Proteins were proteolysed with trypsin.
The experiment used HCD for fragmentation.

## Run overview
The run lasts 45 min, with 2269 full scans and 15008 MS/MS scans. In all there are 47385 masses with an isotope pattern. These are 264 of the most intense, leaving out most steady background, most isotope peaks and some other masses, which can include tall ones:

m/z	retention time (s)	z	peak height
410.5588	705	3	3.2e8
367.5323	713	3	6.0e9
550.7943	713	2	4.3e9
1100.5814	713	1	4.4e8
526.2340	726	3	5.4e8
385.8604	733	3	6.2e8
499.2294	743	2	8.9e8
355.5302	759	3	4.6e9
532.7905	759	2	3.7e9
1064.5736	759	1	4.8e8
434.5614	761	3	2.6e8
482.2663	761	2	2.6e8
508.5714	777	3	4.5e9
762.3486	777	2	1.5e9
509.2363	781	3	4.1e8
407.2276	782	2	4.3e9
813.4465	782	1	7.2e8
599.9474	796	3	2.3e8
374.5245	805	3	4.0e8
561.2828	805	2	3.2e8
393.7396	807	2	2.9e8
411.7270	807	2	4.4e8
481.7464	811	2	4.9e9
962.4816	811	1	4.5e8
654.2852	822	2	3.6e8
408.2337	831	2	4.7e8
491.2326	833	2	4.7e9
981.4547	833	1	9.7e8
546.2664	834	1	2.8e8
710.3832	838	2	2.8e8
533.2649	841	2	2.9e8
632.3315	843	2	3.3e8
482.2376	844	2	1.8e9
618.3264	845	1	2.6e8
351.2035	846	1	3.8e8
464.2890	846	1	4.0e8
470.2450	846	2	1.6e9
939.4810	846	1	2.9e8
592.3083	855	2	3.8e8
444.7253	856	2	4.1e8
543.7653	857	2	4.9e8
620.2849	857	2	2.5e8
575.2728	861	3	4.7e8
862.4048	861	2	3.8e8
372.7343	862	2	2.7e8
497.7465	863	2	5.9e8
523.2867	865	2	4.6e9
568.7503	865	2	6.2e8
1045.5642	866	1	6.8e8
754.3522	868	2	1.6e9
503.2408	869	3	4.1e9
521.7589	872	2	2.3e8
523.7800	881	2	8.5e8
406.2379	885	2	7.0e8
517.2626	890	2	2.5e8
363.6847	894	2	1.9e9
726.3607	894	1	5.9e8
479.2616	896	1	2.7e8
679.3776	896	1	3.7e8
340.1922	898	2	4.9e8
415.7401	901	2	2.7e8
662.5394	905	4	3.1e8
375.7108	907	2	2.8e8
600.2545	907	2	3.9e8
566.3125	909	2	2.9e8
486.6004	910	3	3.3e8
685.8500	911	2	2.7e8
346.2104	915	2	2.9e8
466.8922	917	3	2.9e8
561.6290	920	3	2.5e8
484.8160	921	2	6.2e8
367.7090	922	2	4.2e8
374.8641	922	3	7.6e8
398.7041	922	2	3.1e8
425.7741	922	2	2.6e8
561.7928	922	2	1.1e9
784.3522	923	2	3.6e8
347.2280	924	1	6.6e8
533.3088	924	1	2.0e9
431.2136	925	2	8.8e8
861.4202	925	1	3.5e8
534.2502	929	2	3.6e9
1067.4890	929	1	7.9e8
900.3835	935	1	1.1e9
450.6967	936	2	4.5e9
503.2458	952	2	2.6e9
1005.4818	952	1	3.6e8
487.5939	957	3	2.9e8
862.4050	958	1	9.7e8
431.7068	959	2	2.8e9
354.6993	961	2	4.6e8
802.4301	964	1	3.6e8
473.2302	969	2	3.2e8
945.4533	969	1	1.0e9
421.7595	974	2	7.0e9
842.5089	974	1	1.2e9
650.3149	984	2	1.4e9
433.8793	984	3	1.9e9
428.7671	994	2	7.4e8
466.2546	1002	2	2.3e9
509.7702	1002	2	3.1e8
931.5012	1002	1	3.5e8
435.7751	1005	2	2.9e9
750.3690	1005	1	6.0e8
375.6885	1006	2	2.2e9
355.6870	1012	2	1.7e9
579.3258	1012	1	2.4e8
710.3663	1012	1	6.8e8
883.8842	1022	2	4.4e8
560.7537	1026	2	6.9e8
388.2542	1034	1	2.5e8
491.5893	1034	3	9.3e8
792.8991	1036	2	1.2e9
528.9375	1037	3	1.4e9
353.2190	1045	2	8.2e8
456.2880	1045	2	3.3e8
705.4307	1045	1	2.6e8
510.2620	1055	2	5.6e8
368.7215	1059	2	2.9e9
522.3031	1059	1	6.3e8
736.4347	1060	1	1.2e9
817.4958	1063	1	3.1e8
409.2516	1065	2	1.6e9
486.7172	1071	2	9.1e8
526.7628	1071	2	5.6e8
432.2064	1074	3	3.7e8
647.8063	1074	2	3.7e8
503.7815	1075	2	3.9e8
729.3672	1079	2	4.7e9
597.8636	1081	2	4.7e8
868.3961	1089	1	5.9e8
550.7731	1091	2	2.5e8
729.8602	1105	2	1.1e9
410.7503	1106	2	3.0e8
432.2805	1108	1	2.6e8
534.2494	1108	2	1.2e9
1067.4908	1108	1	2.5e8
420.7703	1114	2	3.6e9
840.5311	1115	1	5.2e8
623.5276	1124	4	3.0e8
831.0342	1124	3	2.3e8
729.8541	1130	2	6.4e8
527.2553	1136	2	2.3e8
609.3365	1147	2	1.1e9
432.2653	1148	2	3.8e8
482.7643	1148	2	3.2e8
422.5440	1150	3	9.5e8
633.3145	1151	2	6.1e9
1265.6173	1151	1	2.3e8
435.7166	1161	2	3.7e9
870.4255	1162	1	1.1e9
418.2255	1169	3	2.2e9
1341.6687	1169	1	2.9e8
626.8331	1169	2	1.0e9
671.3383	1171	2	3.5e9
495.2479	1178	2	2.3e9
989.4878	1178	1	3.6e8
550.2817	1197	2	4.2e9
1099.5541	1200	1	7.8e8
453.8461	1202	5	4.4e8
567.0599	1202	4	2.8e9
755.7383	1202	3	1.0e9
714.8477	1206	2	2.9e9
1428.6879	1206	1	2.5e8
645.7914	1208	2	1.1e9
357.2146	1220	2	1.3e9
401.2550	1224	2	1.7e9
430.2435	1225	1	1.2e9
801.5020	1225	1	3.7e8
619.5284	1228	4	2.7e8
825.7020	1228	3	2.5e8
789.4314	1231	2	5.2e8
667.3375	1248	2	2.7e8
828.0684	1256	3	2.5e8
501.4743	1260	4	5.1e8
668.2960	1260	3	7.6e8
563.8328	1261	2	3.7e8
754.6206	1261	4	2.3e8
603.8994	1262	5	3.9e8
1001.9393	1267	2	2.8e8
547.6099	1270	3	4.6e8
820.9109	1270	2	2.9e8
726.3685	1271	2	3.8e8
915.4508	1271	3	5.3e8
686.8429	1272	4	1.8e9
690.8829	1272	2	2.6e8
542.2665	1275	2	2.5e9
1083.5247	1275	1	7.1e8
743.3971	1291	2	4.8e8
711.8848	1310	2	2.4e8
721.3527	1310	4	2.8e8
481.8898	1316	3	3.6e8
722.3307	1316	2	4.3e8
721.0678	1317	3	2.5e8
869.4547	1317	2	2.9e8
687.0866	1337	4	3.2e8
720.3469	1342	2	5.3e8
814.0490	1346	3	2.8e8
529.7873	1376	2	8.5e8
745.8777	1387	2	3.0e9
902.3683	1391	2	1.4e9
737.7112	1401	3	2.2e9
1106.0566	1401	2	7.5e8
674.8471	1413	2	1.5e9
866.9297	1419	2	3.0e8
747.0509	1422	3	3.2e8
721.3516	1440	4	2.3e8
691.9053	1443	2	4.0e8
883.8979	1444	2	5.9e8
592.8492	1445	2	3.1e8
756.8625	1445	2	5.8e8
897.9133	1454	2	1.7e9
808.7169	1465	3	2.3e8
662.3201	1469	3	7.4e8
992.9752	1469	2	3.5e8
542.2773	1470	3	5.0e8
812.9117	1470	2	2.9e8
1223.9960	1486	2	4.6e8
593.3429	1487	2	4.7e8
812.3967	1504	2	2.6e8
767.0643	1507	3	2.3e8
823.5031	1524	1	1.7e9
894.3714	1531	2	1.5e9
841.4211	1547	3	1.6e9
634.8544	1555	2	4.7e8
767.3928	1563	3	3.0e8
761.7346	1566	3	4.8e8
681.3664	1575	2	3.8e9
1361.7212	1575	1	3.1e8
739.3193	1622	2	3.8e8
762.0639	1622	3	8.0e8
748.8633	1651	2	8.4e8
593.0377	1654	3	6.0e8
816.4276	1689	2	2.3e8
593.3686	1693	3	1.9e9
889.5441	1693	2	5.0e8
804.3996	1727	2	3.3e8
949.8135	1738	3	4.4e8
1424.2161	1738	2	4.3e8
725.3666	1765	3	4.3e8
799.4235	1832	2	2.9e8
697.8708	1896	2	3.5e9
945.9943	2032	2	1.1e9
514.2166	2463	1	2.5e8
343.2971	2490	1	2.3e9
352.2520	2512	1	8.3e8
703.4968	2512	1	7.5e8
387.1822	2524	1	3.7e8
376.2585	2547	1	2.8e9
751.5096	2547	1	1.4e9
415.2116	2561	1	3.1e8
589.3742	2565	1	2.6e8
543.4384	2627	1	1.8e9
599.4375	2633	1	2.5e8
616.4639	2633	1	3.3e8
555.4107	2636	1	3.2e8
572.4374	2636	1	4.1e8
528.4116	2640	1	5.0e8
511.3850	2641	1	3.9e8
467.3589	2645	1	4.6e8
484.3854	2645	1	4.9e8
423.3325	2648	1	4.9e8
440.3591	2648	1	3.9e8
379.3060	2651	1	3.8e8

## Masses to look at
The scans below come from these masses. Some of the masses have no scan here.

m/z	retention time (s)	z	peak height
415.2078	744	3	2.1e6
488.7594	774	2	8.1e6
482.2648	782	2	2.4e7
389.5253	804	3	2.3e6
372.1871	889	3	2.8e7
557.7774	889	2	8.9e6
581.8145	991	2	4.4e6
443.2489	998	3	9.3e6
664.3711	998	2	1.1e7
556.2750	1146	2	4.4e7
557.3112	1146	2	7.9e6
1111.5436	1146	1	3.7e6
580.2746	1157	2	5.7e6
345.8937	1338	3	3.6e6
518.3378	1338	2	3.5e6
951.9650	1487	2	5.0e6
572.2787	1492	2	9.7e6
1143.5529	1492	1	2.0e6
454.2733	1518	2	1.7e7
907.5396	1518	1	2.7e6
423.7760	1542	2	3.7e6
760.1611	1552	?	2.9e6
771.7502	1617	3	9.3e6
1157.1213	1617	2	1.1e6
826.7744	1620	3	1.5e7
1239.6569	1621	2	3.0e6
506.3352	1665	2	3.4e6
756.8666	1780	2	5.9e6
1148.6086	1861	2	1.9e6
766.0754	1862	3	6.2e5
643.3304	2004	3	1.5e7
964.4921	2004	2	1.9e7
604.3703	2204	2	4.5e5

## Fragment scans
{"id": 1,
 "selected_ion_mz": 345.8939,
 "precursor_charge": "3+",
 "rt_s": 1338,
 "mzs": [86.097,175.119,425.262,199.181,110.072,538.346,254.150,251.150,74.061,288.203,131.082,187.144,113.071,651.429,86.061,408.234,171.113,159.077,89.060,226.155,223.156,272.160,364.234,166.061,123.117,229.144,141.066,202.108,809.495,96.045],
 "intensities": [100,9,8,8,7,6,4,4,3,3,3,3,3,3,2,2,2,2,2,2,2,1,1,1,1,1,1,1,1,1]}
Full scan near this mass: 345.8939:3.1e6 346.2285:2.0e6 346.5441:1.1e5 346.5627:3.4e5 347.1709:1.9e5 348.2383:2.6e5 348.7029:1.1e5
Candidate sequences:
#1 LLGTLIHLR, 99%
Assigned peaks: {"74.06": "imm. T", "86.10": "imm. L/I", "110.07": "imm. H", "131.08": "int GT-CO", "141.07": "int GT-H2O", "159.08": "int GT", "171.11": "int LG", "175.12": "y1", "199.18": "a2", "223.16": "int IH-CO", "251.15": "int IH", "254.15": "int LGT-H2O", "272.16": "int LGT", "288.20": "y2", "364.23": "int LIH", "408.23": "y3-NH3", "425.26": "y3", "538.35": "y4", "651.43": "y5", "809.50": "y7"}

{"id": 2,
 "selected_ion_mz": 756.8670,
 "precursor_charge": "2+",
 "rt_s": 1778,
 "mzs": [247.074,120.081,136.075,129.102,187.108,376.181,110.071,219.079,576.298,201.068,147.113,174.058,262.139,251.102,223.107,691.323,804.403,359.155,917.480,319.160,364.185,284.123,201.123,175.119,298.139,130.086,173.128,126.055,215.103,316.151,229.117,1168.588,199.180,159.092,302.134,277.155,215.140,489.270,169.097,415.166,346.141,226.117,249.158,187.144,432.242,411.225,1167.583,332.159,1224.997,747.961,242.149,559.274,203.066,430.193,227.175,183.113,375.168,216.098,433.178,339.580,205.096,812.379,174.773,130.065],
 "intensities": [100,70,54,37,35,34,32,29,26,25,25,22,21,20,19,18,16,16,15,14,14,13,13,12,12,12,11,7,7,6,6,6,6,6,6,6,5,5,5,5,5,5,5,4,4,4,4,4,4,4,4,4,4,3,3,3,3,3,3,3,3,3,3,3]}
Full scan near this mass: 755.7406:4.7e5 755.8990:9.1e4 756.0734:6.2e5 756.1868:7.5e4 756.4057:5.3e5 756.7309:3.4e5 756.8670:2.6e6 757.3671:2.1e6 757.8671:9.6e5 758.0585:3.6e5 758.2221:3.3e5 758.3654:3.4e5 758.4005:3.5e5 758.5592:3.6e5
Candidate sequences:
#1 MDVSYLLDSLNDK, 99%
Assigned peaks: {"129.10": "y1-H2O", "130.09": "y1-NH3", "136.08": "imm. Y", "147.11": "y1", "169.10": "int VS-H2O", "173.13": "int SL-CO", "183.11": "int SL-H2O", "187.11": "int VS", "199.18": "int LL-CO", "201.12": "int SL", "203.07": "int DS", "215.10": "int DV", "219.08": "a2", "223.11": "int SY-CO", "227.18": "int LL", "229.12": "int LD", "247.07": "b2", "249.16": "int YL-CO", "251.10": "int SY", "262.14": "y2", "277.16": "int YL", "284.12": "int DVS-H2O", "298.14": "int LDS-H2O", "302.13": "int DVS", "316.15": "int LDS", "346.14": "b3", "359.16": "y3-NH3", "364.19": "int SYL", "376.18": "y3", "415.17": "b4-H2O", "430.19": "int DSLN", "433.18": "b4", "489.27": "y4", "559.27": "y5-NH3", "576.30": "y5", "691.32": "y6", "804.40": "y7", "917.48": "y8", "1167.58": "y10", "1168.59": "y10 M+1"}

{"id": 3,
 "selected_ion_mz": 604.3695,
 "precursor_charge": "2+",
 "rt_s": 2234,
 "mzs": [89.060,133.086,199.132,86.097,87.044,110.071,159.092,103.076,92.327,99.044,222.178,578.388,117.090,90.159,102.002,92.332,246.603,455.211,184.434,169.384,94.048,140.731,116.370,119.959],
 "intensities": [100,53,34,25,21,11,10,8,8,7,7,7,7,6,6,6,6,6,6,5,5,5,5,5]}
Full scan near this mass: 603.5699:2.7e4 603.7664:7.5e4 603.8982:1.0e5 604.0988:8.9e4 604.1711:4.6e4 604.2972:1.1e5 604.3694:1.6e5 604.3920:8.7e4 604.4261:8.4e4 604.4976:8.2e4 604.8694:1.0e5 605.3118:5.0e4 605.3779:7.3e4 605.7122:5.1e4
Candidate sequences: none found

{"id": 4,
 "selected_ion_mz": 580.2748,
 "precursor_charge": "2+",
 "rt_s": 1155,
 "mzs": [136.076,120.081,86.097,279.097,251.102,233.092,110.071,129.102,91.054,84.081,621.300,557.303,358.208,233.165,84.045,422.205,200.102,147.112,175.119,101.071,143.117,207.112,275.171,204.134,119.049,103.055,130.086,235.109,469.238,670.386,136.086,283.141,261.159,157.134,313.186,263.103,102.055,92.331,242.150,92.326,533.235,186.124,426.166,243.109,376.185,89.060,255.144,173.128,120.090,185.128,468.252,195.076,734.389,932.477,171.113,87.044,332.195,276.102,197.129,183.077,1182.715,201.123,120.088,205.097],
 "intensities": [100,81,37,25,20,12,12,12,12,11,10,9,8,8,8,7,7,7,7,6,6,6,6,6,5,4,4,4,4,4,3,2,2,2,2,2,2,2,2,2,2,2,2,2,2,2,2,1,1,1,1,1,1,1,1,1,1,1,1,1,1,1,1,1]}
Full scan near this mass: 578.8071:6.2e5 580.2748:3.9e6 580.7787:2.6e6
Candidate sequences:
#1 YDFLAQM(ox)AGK, 99%
Assigned peaks: {"84.05": "imm. Q-NH3", "84.08": "imm. K-NH3", "86.10": "imm. L/I", "101.07": "imm. Q", "120.08": "imm. F", "129.10": "y1-H2O", "130.09": "y1-NH3", "136.08": "imm. Y", "147.11": "y1", "157.13": "int LA-CO", "185.13": "int LA", "186.12": "y2-H2O", "200.10": "int AQ", "204.13": "y2", "233.17": "int FL-CO", "235.11": "int DF-CO", "251.10": "a2", "261.16": "int FL", "263.10": "int DF", "275.17": "y3", "276.10": "int QM(ox)", "279.10": "b2", "313.19": "int LAQ", "332.20": "int FLA", "358.21": "y4-CH4SO", "376.19": "int DFL", "422.21": "y4", "426.17": "b3", "533.24": "y5-NH3", "557.30": "y6-CH4SO", "621.30": "y6", "670.39": "y7-CH4SO", "734.39": "y7", "932.48": "y9-CH4SO"}

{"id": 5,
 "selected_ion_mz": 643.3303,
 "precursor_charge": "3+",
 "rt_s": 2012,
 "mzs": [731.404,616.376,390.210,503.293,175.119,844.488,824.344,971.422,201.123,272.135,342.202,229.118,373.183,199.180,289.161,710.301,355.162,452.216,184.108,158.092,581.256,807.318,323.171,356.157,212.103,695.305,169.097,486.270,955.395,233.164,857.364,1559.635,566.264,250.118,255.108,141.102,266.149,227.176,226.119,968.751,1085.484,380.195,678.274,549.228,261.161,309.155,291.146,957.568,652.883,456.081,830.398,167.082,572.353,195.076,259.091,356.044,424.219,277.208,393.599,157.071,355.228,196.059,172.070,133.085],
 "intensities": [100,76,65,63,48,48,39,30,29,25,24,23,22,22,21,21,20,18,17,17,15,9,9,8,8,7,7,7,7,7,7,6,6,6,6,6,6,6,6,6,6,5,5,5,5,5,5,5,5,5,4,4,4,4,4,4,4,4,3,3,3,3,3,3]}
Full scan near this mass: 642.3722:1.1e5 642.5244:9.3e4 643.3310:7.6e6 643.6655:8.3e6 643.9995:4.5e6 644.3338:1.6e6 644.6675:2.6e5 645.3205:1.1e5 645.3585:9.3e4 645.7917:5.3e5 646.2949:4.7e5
Candidate sequences:
#1 NPPAGEEEFLLDLLTNR, 99%
Assigned peaks: {"141.10": "int PA-CO", "158.09": "y1-NH3", "169.10": "int PA", "175.12": "y1", "184.11": "a2", "195.08": "b2-NH3", "199.18": "int LL-CO", "201.12": "int LD-CO", "212.10": "b2", "226.12": "int PAG", "227.18": "int LL", "229.12": "int LD", "233.16": "int FL-CO", "259.09": "int EE", "261.16": "int FL", "266.15": "int PPA", "272.14": "y2-NH3", "289.16": "y2", "291.15": "b3-H2O", "309.16": "b3", "323.17": "int PPAG", "342.20": "int LLD", "355.16": "int PAGE", "373.18": "y3-NH3", "380.20": "b4", "390.21": "y3", "452.22": "int PPAGE", "486.27": "y4-NH3", "503.29": "y4", "549.23": "b6-NH3", "581.26": "int PPAGEE", "616.38": "y5", "678.27": "b7-NH3", "695.31": "b7", "731.40": "y6", "807.32": "b8-NH3", "824.34": "b8", "844.49": "y7", "957.57": "y8"}

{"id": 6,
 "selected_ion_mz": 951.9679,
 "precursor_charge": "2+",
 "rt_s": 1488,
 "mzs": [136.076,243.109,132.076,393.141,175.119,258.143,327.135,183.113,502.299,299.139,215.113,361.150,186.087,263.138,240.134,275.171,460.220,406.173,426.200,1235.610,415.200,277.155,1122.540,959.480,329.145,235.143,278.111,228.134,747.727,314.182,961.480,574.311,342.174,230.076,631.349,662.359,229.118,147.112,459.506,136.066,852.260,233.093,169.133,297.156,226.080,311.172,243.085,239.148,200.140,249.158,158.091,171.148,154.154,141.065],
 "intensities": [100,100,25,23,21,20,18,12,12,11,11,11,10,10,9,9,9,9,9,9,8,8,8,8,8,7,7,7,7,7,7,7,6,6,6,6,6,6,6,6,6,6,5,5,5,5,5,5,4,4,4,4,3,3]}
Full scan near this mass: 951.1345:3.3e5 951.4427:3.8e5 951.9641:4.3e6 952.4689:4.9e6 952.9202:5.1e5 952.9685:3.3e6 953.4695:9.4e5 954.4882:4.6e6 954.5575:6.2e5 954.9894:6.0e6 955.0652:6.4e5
Candidate sequences:
#1 GGQVYYLYNDVENIQK, 99%
Assigned peaks: {"136.08": "imm. Y", "147.11": "y1", "158.09": "int GQ-CO", "186.09": "int GQ", "200.14": "int QV-CO", "215.11": "a3", "226.08": "b3-NH3", "228.13": "int QV", "229.12": "int VE", "230.08": "int ND", "235.14": "int VY-CO", "243.11": "b3", "249.16": "int YL-CO", "258.14": "y2-NH3", "263.14": "int VY", "275.17": "y2", "277.16": "int YL", "278.11": "int YN", "299.14": "int YY-CO", "314.18": "a4", "327.14": "int YY", "329.15": "int NDV", "342.17": "b4", "393.14": "int YND", "426.20": "int VYY", "502.30": "y4", "631.35": "y5", "959.48": "y8", "1122.54": "y9", "1235.61": "y10"}

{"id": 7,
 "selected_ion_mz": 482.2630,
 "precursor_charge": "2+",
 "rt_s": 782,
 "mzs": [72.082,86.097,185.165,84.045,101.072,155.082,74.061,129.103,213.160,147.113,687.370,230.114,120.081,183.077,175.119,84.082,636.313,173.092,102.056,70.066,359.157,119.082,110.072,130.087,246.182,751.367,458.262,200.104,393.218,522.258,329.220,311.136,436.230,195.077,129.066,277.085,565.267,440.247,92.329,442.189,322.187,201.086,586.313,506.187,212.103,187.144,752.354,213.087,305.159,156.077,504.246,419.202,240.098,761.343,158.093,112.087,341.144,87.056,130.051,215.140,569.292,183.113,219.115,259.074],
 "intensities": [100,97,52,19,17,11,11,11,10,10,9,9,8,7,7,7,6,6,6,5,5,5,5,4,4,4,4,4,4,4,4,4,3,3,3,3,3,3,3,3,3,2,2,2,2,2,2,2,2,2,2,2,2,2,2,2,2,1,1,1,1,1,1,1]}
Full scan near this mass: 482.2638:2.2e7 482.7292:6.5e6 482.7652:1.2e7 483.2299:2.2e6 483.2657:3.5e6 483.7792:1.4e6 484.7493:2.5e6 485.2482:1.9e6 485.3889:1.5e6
Candidate sequences:
#1 VLTQEM(ox)VK, 99%
Assigned peaks: {"72.08": "imm. V", "74.06": "imm. T", "84.05": "imm. E-H2O", "84.08": "imm. K-NH3", "86.10": "imm. L/I", "101.07": "imm. Q", "102.06": "imm. E", "129.10": "y1-H2O", "130.09": "y1-NH3", "147.11": "y1", "185.17": "a2", "187.14": "int LT-CO", "212.10": "int TQ-H2O", "213.16": "b2", "215.14": "int LT", "230.11": "int TQ", "246.18": "y2", "259.07": "int EM(ox)-H2O", "277.09": "int EM(ox)", "329.22": "y3-CH4SO", "341.14": "int TQE-H2O", "359.16": "int TQE", "393.22": "y3", "458.26": "y4-CH4SO", "504.25": "y4-H2O", "522.26": "y4", "687.37": "y6-CH4SO", "751.37": "y6"}

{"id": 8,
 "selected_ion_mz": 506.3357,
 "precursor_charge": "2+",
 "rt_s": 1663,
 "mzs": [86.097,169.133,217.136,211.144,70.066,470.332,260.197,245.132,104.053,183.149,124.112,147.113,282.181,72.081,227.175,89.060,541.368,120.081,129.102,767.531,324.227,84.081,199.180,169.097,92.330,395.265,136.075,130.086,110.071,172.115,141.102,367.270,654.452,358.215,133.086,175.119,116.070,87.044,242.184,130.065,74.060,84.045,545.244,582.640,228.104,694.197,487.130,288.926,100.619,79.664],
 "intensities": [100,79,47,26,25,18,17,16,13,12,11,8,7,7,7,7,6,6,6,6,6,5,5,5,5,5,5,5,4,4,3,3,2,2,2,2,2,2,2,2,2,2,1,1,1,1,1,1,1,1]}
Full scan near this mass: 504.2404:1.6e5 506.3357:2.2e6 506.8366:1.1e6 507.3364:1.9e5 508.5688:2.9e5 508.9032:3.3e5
Candidate sequences:
#1 LMLLAPIIK, 99%
Assigned peaks: {"70.07": "imm. P", "84.08": "imm. K-NH3", "86.10": "imm. L/I", "104.05": "imm. M", "129.10": "y1-H2O", "130.09": "y1-NH3", "141.10": "int AP-CO", "147.11": "y1", "169.10": "int AP", "183.15": "int PI-CO", "199.18": "int LL-CO", "211.14": "int PI", "217.14": "a2", "227.18": "int LL", "242.18": "y2-H2O", "245.13": "b2", "260.20": "y2", "282.18": "int LAP", "324.23": "int PII", "358.22": "b3", "395.27": "int LLAP", "470.33": "y4", "541.37": "y5", "654.45": "y6", "767.53": "y7"}

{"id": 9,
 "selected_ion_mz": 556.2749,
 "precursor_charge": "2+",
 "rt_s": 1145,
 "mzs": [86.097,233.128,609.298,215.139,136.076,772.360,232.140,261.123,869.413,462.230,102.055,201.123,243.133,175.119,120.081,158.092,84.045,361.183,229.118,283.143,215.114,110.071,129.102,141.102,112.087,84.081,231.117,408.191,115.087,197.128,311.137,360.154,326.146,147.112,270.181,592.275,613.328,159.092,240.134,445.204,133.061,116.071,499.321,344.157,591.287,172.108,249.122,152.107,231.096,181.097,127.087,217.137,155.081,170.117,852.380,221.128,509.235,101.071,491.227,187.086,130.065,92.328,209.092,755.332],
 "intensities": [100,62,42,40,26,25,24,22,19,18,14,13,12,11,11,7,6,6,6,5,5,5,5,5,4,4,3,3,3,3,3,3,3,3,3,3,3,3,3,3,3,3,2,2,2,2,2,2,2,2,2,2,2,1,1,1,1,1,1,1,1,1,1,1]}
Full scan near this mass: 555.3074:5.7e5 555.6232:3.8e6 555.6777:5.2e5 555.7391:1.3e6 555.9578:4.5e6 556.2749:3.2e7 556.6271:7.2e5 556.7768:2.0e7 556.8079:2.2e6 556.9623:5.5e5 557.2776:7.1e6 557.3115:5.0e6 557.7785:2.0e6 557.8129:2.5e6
Candidate sequences:
#1 LEPYFTEGR, 99%
Assigned peaks: {"84.05": "imm. E-H2O", "86.10": "imm. L/I", "102.06": "imm. E", "112.09": "imm. R-NH3", "120.08": "imm. F", "136.08": "imm. Y", "158.09": "y1-NH3", "175.12": "y1", "215.11": "y2-NH3", "215.14": "a2", "221.13": "int FT-CO", "231.10": "int TE", "232.14": "y2", "233.13": "int PY-CO", "243.13": "b2", "249.12": "int FT", "261.12": "int PY", "283.14": "int YF-CO", "311.14": "int YF", "344.16": "y3-NH3", "361.18": "y3", "408.19": "int PYF", "445.20": "y4-NH3", "462.23": "y4", "509.24": "int PYFT", "591.29": "y5-H2O", "592.28": "y5-NH3", "609.30": "y5", "755.33": "y6-NH3", "772.36": "y6", "852.38": "y7-NH3", "869.41": "y7"}

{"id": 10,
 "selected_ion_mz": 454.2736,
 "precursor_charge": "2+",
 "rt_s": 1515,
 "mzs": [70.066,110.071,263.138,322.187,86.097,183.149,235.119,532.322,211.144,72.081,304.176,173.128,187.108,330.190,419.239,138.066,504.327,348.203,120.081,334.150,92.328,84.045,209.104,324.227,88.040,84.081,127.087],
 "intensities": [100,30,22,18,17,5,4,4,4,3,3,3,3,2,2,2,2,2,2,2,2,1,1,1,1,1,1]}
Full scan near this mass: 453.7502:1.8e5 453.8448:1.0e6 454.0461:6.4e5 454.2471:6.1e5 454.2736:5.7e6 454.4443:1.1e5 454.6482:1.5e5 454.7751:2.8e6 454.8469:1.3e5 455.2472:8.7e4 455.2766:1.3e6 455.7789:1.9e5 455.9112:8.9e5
Candidate sequences:
#1 LAHPIIPF, 90%
Assigned peaks: {"70.07": "imm. P", "86.10": "imm. L/I", "110.07": "imm. H", "120.08": "imm. F", "183.15": "int PI-CO", "209.10": "int AH", "211.14": "int PI", "235.12": "int HP", "263.14": "y2", "304.18": "b3-H2O", "322.19": "b3", "324.23": "int PII", "348.20": "int HPI", "419.24": "b4", "504.33": "a5", "532.32": "b5"}

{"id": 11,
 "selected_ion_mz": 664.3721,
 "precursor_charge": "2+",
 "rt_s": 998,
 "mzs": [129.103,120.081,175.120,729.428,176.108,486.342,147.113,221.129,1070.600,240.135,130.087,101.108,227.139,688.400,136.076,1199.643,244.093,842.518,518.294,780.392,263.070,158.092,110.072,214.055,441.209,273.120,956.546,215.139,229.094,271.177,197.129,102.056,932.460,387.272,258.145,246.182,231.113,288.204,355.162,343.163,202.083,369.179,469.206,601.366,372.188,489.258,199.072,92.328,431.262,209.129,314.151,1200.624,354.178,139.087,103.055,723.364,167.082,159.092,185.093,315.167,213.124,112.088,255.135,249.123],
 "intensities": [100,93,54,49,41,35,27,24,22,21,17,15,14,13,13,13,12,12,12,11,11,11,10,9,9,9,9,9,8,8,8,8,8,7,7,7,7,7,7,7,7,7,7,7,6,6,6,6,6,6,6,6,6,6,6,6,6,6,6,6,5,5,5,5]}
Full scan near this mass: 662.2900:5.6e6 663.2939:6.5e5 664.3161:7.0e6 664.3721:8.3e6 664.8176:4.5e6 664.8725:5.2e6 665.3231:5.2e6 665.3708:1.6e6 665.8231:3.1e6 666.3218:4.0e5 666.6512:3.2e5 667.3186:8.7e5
Candidate sequences:
#1 KENNLGADVVLR, 99%
Assigned peaks: {"101.11": "a1", "102.06": "imm. E", "112.09": "imm. R-NH3", "158.09": "y1-NH3", "175.12": "y1", "240.14": "b2-H2O", "244.09": "int GAD", "258.15": "b2", "271.18": "y2-NH3", "288.20": "y2", "343.16": "int GADV", "354.18": "b3-H2O", "355.16": "b3-NH3", "372.19": "b3", "387.27": "y3", "469.21": "b4-NH3", "486.34": "y4", "601.37": "y5", "729.43": "y7", "842.52": "y8", "1070.60": "y10", "1199.64": "y11"}

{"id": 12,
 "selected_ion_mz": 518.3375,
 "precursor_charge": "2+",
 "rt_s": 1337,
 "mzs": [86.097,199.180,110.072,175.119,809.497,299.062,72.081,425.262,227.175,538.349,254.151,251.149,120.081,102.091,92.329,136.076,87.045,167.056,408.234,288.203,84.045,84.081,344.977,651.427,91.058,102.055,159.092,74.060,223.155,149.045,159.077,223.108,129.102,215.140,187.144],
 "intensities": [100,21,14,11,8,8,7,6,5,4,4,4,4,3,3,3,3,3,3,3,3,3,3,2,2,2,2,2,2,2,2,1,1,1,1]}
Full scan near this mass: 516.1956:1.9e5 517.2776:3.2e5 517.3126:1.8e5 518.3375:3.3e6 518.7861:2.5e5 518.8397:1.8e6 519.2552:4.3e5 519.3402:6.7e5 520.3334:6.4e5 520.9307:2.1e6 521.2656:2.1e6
The same neutral mass as scan 1, at another charge and at about the same time. The peaks in common include scan 1's y1, y2, y3, y4, y5 and y7.
Candidate sequences:
#1 LLGTLIHLR, 99%
Assigned peaks: {"74.06": "imm. T", "86.10": "imm. L/I", "110.07": "imm. H", "159.08": "int GT", "175.12": "y1", "187.14": "int TL-CO", "199.18": "a2", "215.14": "int TL", "223.16": "int IH-CO", "227.18": "b2", "251.15": "int IH", "288.20": "y2", "408.23": "y3-NH3", "425.26": "y3", "538.35": "y4", "651.43": "y5", "809.50": "y7"}

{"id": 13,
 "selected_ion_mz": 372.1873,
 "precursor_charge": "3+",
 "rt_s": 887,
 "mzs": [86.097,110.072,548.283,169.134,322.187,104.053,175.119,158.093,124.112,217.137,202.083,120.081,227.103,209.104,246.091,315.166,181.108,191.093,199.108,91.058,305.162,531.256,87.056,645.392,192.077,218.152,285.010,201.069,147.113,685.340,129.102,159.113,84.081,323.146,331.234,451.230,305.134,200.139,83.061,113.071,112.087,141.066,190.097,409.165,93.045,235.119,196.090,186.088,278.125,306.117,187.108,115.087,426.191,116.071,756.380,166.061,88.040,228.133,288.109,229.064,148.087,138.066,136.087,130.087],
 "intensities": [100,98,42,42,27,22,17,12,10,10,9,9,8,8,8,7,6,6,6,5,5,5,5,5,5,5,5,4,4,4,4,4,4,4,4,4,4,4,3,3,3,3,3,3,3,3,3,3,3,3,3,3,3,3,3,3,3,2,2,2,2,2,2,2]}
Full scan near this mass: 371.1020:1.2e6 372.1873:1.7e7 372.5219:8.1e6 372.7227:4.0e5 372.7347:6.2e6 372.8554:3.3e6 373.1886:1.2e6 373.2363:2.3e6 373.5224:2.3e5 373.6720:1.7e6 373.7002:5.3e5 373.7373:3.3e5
Candidate sequences:
#1 LMNAHPEFR, 99%
Assigned peaks: {"86.10": "imm. L/I", "87.06": "imm. N", "104.05": "imm. M", "110.07": "imm. H", "112.09": "imm. R-NH3", "120.08": "imm. F", "158.09": "y1-NH3", "175.12": "y1", "181.11": "int AH-CO", "186.09": "int NA", "199.11": "int PE-CO", "209.10": "int AH", "217.14": "a2", "227.10": "int PE", "235.12": "int HP", "246.09": "int MN", "305.16": "y2-NH3", "322.19": "y2", "323.15": "int NAH", "451.23": "y3", "531.26": "y4-NH3", "548.28": "y4", "685.34": "y5", "756.38": "y6"}

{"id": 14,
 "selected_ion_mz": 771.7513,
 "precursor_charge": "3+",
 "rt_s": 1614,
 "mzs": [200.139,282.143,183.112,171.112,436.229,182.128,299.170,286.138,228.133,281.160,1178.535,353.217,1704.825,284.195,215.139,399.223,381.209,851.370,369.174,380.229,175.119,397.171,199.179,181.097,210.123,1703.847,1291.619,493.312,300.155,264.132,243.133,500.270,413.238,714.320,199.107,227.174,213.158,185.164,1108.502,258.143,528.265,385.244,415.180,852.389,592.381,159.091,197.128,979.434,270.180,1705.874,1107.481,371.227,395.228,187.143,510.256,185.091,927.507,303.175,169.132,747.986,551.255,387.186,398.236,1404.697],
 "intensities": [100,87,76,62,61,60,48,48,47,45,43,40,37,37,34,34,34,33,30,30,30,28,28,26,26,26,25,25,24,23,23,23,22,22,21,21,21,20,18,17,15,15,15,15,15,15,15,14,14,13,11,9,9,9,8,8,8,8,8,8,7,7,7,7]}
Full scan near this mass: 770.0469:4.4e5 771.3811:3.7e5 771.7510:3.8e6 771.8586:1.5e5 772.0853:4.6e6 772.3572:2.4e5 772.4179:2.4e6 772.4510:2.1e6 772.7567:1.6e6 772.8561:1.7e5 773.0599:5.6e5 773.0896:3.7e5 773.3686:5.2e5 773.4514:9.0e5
Candidate sequences:
#1 QVAVLVPTTLLAQQHYDNFR, 99%
Assigned peaks: {"169.13": "int VP-CO", "171.11": "int VA", "175.12": "y1", "181.10": "int PT-H2O", "185.16": "int VL-CO", "187.14": "int TL-CO", "197.13": "int VP", "199.11": "int PT", "199.18": "int LL-CO", "200.14": "a2", "210.12": "b2-H2O", "213.16": "int VL", "215.14": "int TL", "227.17": "int LL", "228.13": "b2", "270.18": "int VAV", "281.16": "b3-H2O", "282.14": "b3-NH3", "284.20": "int AVL", "299.17": "b3", "300.16": "int PTT", "380.23": "b4-H2O", "381.21": "b4-NH3", "398.24": "b4", "399.22": "int VPTT", "413.24": "int PTTL", "436.23": "y3", "493.31": "b5-H2O", "551.26": "y4", "592.38": "b6-H2O", "714.32": "y5", "851.37": "y6", "979.43": "y7", "1107.48": "y8", "1178.54": "y9", "1291.62": "y10", "1404.70": "y11", "1703.85": "y14"}

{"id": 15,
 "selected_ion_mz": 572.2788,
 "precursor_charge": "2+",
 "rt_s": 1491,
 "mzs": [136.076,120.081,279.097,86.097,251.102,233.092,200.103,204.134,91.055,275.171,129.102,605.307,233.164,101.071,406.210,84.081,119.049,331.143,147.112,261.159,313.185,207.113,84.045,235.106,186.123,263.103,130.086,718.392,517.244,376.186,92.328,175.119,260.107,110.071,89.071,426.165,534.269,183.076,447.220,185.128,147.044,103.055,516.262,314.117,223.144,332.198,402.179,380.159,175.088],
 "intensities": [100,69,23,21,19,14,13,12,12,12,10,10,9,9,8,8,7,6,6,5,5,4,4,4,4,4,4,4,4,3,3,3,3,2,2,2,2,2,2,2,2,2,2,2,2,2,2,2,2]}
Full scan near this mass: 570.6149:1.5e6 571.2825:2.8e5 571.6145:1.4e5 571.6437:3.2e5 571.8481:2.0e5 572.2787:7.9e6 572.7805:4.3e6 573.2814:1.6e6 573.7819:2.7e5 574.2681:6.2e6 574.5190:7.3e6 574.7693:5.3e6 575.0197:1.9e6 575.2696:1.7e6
Compared with scan 4, this peptide measures about 15.99 Da lighter. The peaks in common include scan 4's b2, b3, y1, y2 and y3. Moved by the same mass: that scan's y4 to 406.21, y6 to 605.31, y7 to 718.39.
Candidate sequences:
#1 YDFLAQMAGK, 99%
Assigned peaks: {"84.05": "imm. Q-NH3", "84.08": "imm. K-NH3", "86.10": "imm. L/I", "101.07": "imm. Q", "120.08": "imm. F", "129.10": "y1-H2O", "130.09": "y1-NH3", "136.08": "imm. Y", "147.11": "y1", "185.13": "int LA", "186.12": "y2-H2O", "200.10": "int AQ", "204.13": "y2", "233.16": "int FL-CO", "235.11": "int DF-CO", "251.10": "a2", "260.11": "int QM", "261.16": "int FL", "263.10": "int DF", "275.17": "y3", "279.10": "b2", "313.19": "int LAQ", "331.14": "int AQM", "332.20": "int FLA", "376.19": "int DFL", "402.18": "int AQMA", "406.21": "y4", "426.17": "b3", "447.22": "int DFLA", "517.24": "y5-NH3", "534.27": "y5", "605.31": "y6", "718.39": "y7"}

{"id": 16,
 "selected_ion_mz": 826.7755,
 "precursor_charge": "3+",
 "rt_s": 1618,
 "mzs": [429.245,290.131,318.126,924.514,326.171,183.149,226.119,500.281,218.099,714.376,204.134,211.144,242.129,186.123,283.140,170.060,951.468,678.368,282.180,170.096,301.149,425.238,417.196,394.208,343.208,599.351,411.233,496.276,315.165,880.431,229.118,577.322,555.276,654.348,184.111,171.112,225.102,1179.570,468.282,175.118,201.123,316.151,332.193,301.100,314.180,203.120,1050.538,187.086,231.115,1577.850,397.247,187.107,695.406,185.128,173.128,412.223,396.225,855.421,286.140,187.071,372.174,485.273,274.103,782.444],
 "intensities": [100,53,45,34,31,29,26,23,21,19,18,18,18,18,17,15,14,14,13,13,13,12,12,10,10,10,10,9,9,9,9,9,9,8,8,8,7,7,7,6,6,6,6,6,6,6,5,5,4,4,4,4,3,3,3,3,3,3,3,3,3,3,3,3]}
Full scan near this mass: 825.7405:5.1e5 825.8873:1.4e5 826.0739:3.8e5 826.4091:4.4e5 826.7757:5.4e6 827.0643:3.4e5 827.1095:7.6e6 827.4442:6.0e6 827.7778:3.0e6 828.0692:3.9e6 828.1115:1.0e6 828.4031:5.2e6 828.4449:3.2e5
Candidate sequences:
#1 WMVALDGKPLASGEVPLDVAPQGK, 90%
Assigned peaks: {"171.11": "int VA", "183.15": "int PL-CO", "185.13": "int AL", "186.12": "y2-H2O", "187.07": "int GE", "187.11": "y2-NH3", "201.12": "int LD-CO", "203.12": "int MV-CO", "204.13": "y2", "211.14": "int PL", "226.12": "int PQ", "229.12": "int LD", "231.12": "int MV", "242.13": "y5-NH3^2+", "274.10": "int SGE", "282.18": "int PLA", "283.14": "int PQG", "286.14": "int LDG", "290.13": "a2", "301.15": "int DGK", "314.18": "y3-H2O", "315.17": "y3-NH3", "318.13": "b2", "326.17": "int EVP", "332.19": "y3", "396.23": "int VAPQ", "411.23": "y4-H2O", "412.22": "y4-NH3", "417.20": "b3", "425.24": "int VPLD", "429.25": "y4", "496.28": "int PLDVA", "500.28": "y5", "555.28": "int PLASGE", "599.35": "y6", "714.38": "y7", "924.51": "y9", "1577.85": "y16"}

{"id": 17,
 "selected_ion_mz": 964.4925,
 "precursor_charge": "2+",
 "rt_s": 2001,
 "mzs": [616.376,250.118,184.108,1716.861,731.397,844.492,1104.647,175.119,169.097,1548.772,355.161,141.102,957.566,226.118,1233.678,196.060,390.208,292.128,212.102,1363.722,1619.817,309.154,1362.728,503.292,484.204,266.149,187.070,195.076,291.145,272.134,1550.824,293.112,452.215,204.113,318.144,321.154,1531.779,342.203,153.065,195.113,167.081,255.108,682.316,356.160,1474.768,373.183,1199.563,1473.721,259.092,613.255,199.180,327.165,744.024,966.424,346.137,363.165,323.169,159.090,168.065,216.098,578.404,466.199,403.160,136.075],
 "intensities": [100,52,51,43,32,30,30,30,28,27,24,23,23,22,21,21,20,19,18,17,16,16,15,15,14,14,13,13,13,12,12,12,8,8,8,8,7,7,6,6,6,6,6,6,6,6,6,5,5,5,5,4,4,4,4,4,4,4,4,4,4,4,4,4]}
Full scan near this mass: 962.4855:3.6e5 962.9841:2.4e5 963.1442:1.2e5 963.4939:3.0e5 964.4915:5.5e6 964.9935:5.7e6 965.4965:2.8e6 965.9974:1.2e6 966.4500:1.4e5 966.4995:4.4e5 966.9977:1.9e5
Same neutral mass as scan 5, in a different charge state and at about the same time. The peaks in common include scan 5's b3, y1, y3, y4, y5, y6, y7 and y8.
Candidate sequences:
#1 NPPAGEEEFLLDLLTNR, 99%
Assigned peaks: {"141.10": "int PA-CO", "169.10": "int PA", "175.12": "y1", "184.11": "a2", "187.07": "int GE", "195.08": "b2-NH3", "195.11": "int PP", "212.10": "b2", "216.10": "int TN", "226.12": "int PAG", "259.09": "int EE", "266.15": "int PPA", "272.13": "y2-NH3", "291.15": "b3-H2O", "292.13": "b3-NH3", "309.15": "b3", "323.17": "int PPAG", "342.20": "int LLD", "355.16": "int PAGE", "363.17": "b4-NH3", "373.18": "y3-NH3", "390.21": "y3", "452.22": "int PPAGE", "484.20": "int PAGEE", "503.29": "y4", "616.38": "y5", "731.40": "y6", "844.49": "y7", "957.57": "y8", "1104.65": "y9", "1233.68": "y10", "1362.73": "y11", "1363.72": "y11 M+1", "1474.77": "y12-NH3", "1531.78": "y13-NH3", "1548.77": "y13", "1619.82": "y14", "1716.86": "y15"}

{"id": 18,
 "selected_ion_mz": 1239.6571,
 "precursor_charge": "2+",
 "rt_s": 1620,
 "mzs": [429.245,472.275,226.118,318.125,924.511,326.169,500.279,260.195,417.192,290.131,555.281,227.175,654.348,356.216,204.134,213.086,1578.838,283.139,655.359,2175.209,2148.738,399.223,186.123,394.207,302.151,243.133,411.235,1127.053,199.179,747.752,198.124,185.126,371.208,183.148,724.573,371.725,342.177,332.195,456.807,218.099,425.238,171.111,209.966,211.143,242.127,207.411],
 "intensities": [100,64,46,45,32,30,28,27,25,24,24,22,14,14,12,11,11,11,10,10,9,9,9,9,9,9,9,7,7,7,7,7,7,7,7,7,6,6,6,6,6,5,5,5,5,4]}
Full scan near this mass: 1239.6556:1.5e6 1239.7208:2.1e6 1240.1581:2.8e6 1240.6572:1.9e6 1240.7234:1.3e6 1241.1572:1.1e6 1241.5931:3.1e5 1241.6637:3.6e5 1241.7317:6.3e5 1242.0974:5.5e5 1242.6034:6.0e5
Same neutral mass as scan 16, in a different charge state and at about the same time. The peaks in common include scan 16's b2, b3, y2, y3, y4, y5 and y9.
Candidate sequences:
#1 WMVALDGKPLASGEVPLDVAPQGK, 90%
Assigned peaks: {"186.12": "y2-H2O", "204.13": "y2", "283.14": "int PQG", "290.13": "a2", "302.15": "int MVA", "318.13": "b2", "326.17": "int EVP", "332.20": "y3", "399.22": "int VALD", "411.24": "y4-H2O", "417.19": "b3", "425.24": "int VPLD", "429.25": "y4", "500.28": "y5", "924.51": "y9"}

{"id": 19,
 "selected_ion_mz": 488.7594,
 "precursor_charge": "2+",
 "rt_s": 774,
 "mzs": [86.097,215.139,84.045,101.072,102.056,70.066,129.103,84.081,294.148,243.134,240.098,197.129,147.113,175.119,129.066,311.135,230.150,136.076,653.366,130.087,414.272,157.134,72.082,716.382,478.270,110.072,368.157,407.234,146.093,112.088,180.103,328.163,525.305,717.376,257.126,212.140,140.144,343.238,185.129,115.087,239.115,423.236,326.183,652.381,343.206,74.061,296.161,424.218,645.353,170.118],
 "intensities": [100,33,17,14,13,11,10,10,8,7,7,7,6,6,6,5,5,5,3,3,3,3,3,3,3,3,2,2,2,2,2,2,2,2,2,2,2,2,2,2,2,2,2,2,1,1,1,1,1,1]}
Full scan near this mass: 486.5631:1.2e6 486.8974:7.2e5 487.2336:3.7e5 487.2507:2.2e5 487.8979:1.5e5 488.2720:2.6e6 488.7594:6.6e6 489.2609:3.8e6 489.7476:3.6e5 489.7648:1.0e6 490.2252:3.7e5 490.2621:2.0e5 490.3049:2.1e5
Candidate sequences:
#1 LEQQALM(ox)K, 99%
Assigned peaks: {"84.05": "imm. E-H2O", "84.08": "imm. K-NH3", "86.10": "imm. L/I", "101.07": "imm. Q", "102.06": "imm. E", "129.10": "y1-H2O", "130.09": "y1-NH3", "147.11": "y1", "157.13": "int AL-CO", "185.13": "int AL", "215.14": "a2", "230.15": "y2-CH4SO", "243.13": "b2", "257.13": "int QQ", "294.15": "y2", "328.16": "int QQA", "343.24": "y3-CH4SO", "407.23": "y3", "414.27": "y4-CH4SO", "478.27": "y4"}

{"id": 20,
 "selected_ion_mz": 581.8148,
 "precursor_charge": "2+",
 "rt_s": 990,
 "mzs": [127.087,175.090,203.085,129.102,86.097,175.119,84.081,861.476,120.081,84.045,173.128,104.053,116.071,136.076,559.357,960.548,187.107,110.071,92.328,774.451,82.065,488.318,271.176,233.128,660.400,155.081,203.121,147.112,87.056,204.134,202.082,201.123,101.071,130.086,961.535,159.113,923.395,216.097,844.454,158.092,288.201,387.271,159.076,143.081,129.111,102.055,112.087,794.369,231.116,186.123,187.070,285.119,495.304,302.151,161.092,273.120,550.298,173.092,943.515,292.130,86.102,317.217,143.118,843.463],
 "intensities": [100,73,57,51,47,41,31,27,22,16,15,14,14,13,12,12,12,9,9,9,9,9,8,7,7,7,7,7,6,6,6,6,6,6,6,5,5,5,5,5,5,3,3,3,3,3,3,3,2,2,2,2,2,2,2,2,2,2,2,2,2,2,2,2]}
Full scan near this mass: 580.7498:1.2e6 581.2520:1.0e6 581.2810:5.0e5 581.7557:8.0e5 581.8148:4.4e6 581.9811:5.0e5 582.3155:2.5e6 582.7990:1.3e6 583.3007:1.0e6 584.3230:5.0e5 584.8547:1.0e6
Candidate sequences:
#1 AMVSNTATVLR, 99%
Assigned peaks: {"86.10": "imm. L/I", "87.06": "imm. N", "104.05": "imm. M", "112.09": "imm. R-NH3", "155.08": "int TA-H2O", "158.09": "y1-NH3", "159.11": "int VS-CO", "173.09": "int TA", "173.13": "int TV-CO", "175.09": "a2", "175.12": "y1", "187.11": "int VS", "201.12": "int TV", "202.08": "int SN", "203.09": "b2", "203.12": "int MV-CO", "216.10": "int NT", "231.12": "int MV", "271.18": "y2-NH3", "288.20": "y2", "302.15": "b3", "387.27": "y3", "488.32": "y4", "559.36": "y5", "660.40": "y6", "774.45": "y7", "843.46": "y8-H2O", "844.45": "y8-NH3", "861.48": "y8", "943.52": "y9-NH3", "960.55": "y9"}

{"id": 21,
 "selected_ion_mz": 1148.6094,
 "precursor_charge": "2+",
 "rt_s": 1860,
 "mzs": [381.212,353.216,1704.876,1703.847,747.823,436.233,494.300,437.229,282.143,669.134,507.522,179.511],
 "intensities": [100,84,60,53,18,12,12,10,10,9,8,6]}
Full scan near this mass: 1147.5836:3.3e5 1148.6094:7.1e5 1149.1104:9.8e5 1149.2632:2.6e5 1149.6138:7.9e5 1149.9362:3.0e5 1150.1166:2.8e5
Compared with scan 14, the neutral mass is about 17.03 Da lighter. Recurring here: that scan's y3 and y14. Shifted by that mass: that scan's b3 to 282.14, b4 to 381.21.
Candidate sequences:
#1 (pyro)-QVAVLVPTTLLAQQHYDNFR, 90%
Assigned peaks: {"282.14": "b3", "353.22": "a4", "381.21": "b4", "436.23": "y3", "494.30": "b5", "1703.85": "y14"}

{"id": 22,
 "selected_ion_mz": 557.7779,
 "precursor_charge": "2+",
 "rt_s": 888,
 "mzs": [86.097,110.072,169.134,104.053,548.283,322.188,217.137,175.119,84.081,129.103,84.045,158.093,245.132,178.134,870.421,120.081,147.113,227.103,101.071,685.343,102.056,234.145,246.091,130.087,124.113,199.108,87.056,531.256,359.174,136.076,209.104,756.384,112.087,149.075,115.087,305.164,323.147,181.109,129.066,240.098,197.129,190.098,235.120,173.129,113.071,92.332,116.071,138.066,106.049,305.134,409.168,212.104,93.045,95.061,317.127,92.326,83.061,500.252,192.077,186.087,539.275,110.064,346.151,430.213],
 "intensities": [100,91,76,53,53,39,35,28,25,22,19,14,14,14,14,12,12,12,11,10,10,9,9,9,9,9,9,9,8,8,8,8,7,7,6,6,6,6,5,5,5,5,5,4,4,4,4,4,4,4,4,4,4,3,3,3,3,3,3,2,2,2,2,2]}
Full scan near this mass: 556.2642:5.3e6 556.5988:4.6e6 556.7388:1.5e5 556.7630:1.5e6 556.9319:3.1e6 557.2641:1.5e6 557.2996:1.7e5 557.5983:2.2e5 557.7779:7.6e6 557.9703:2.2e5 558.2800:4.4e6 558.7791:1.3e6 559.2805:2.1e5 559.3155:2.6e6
Same neutral mass as scan 13, at another charge and at about the same time. Shared peaks include that scan's y1, y2, y4, y5 and y6.
Candidate sequences:
#1 LMNAHPEFR, 99%
Assigned peaks: {"84.05": "imm. E-H2O", "86.10": "imm. L/I", "87.06": "imm. N", "102.06": "imm. E", "104.05": "imm. M", "110.07": "imm. H", "112.09": "imm. R-NH3", "120.08": "imm. F", "158.09": "y1-NH3", "175.12": "y1", "181.11": "int AH-CO", "186.09": "int NA", "199.11": "int PE-CO", "209.10": "int AH", "217.14": "a2", "227.10": "int PE", "235.12": "int HP", "245.13": "b2", "246.09": "int MN", "305.16": "y2-NH3", "317.13": "int MNA", "322.19": "y2", "323.15": "int NAH", "359.17": "b3", "430.21": "b4", "531.26": "y4-NH3", "548.28": "y4", "685.34": "y5", "756.38": "y6", "870.42": "y7"}

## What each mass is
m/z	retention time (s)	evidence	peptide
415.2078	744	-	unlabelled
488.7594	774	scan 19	LEQQALM(ox)K
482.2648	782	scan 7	VLTQEM(ox)VK
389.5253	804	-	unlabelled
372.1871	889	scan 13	LMNAHPEFR
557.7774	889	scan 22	LMNAHPEFR
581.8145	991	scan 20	AMVSNTATVLR
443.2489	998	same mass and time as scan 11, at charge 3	KENNLGADVVLR
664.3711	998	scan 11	KENNLGADVVLR
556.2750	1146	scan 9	LEPYFTEGR
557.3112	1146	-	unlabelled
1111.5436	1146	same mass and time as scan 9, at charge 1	LEPYFTEGR
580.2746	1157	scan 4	YDFLAQM(ox)AGK
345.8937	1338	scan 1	LLGTLIHLR
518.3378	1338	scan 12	LLGTLIHLR
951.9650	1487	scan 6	GGQVYYLYNDVENIQK
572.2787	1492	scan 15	YDFLAQMAGK
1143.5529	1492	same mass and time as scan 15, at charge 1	YDFLAQMAGK
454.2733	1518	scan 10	LAHPIIPF
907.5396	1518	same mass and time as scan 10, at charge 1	LAHPIIPF
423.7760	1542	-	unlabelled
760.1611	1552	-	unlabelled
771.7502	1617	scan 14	QVAVLVPTTLLAQQHYDNFR
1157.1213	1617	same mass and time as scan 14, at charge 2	QVAVLVPTTLLAQQHYDNFR
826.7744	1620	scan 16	WMVALDGKPLASGEVPLDVAPQGK
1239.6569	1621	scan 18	WMVALDGKPLASGEVPLDVAPQGK
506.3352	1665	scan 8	LMLLAPIIK
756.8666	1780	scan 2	MDVSYLLDSLNDK
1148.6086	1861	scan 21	(pyro)-QVAVLVPTTLLAQQHYDNFR
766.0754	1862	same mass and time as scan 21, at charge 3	(pyro)-QVAVLVPTTLLAQQHYDNFR
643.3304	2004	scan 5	NPPAGEEEFLLDLLTNR
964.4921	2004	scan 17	NPPAGEEEFLLDLLTNR
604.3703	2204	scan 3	unlabelled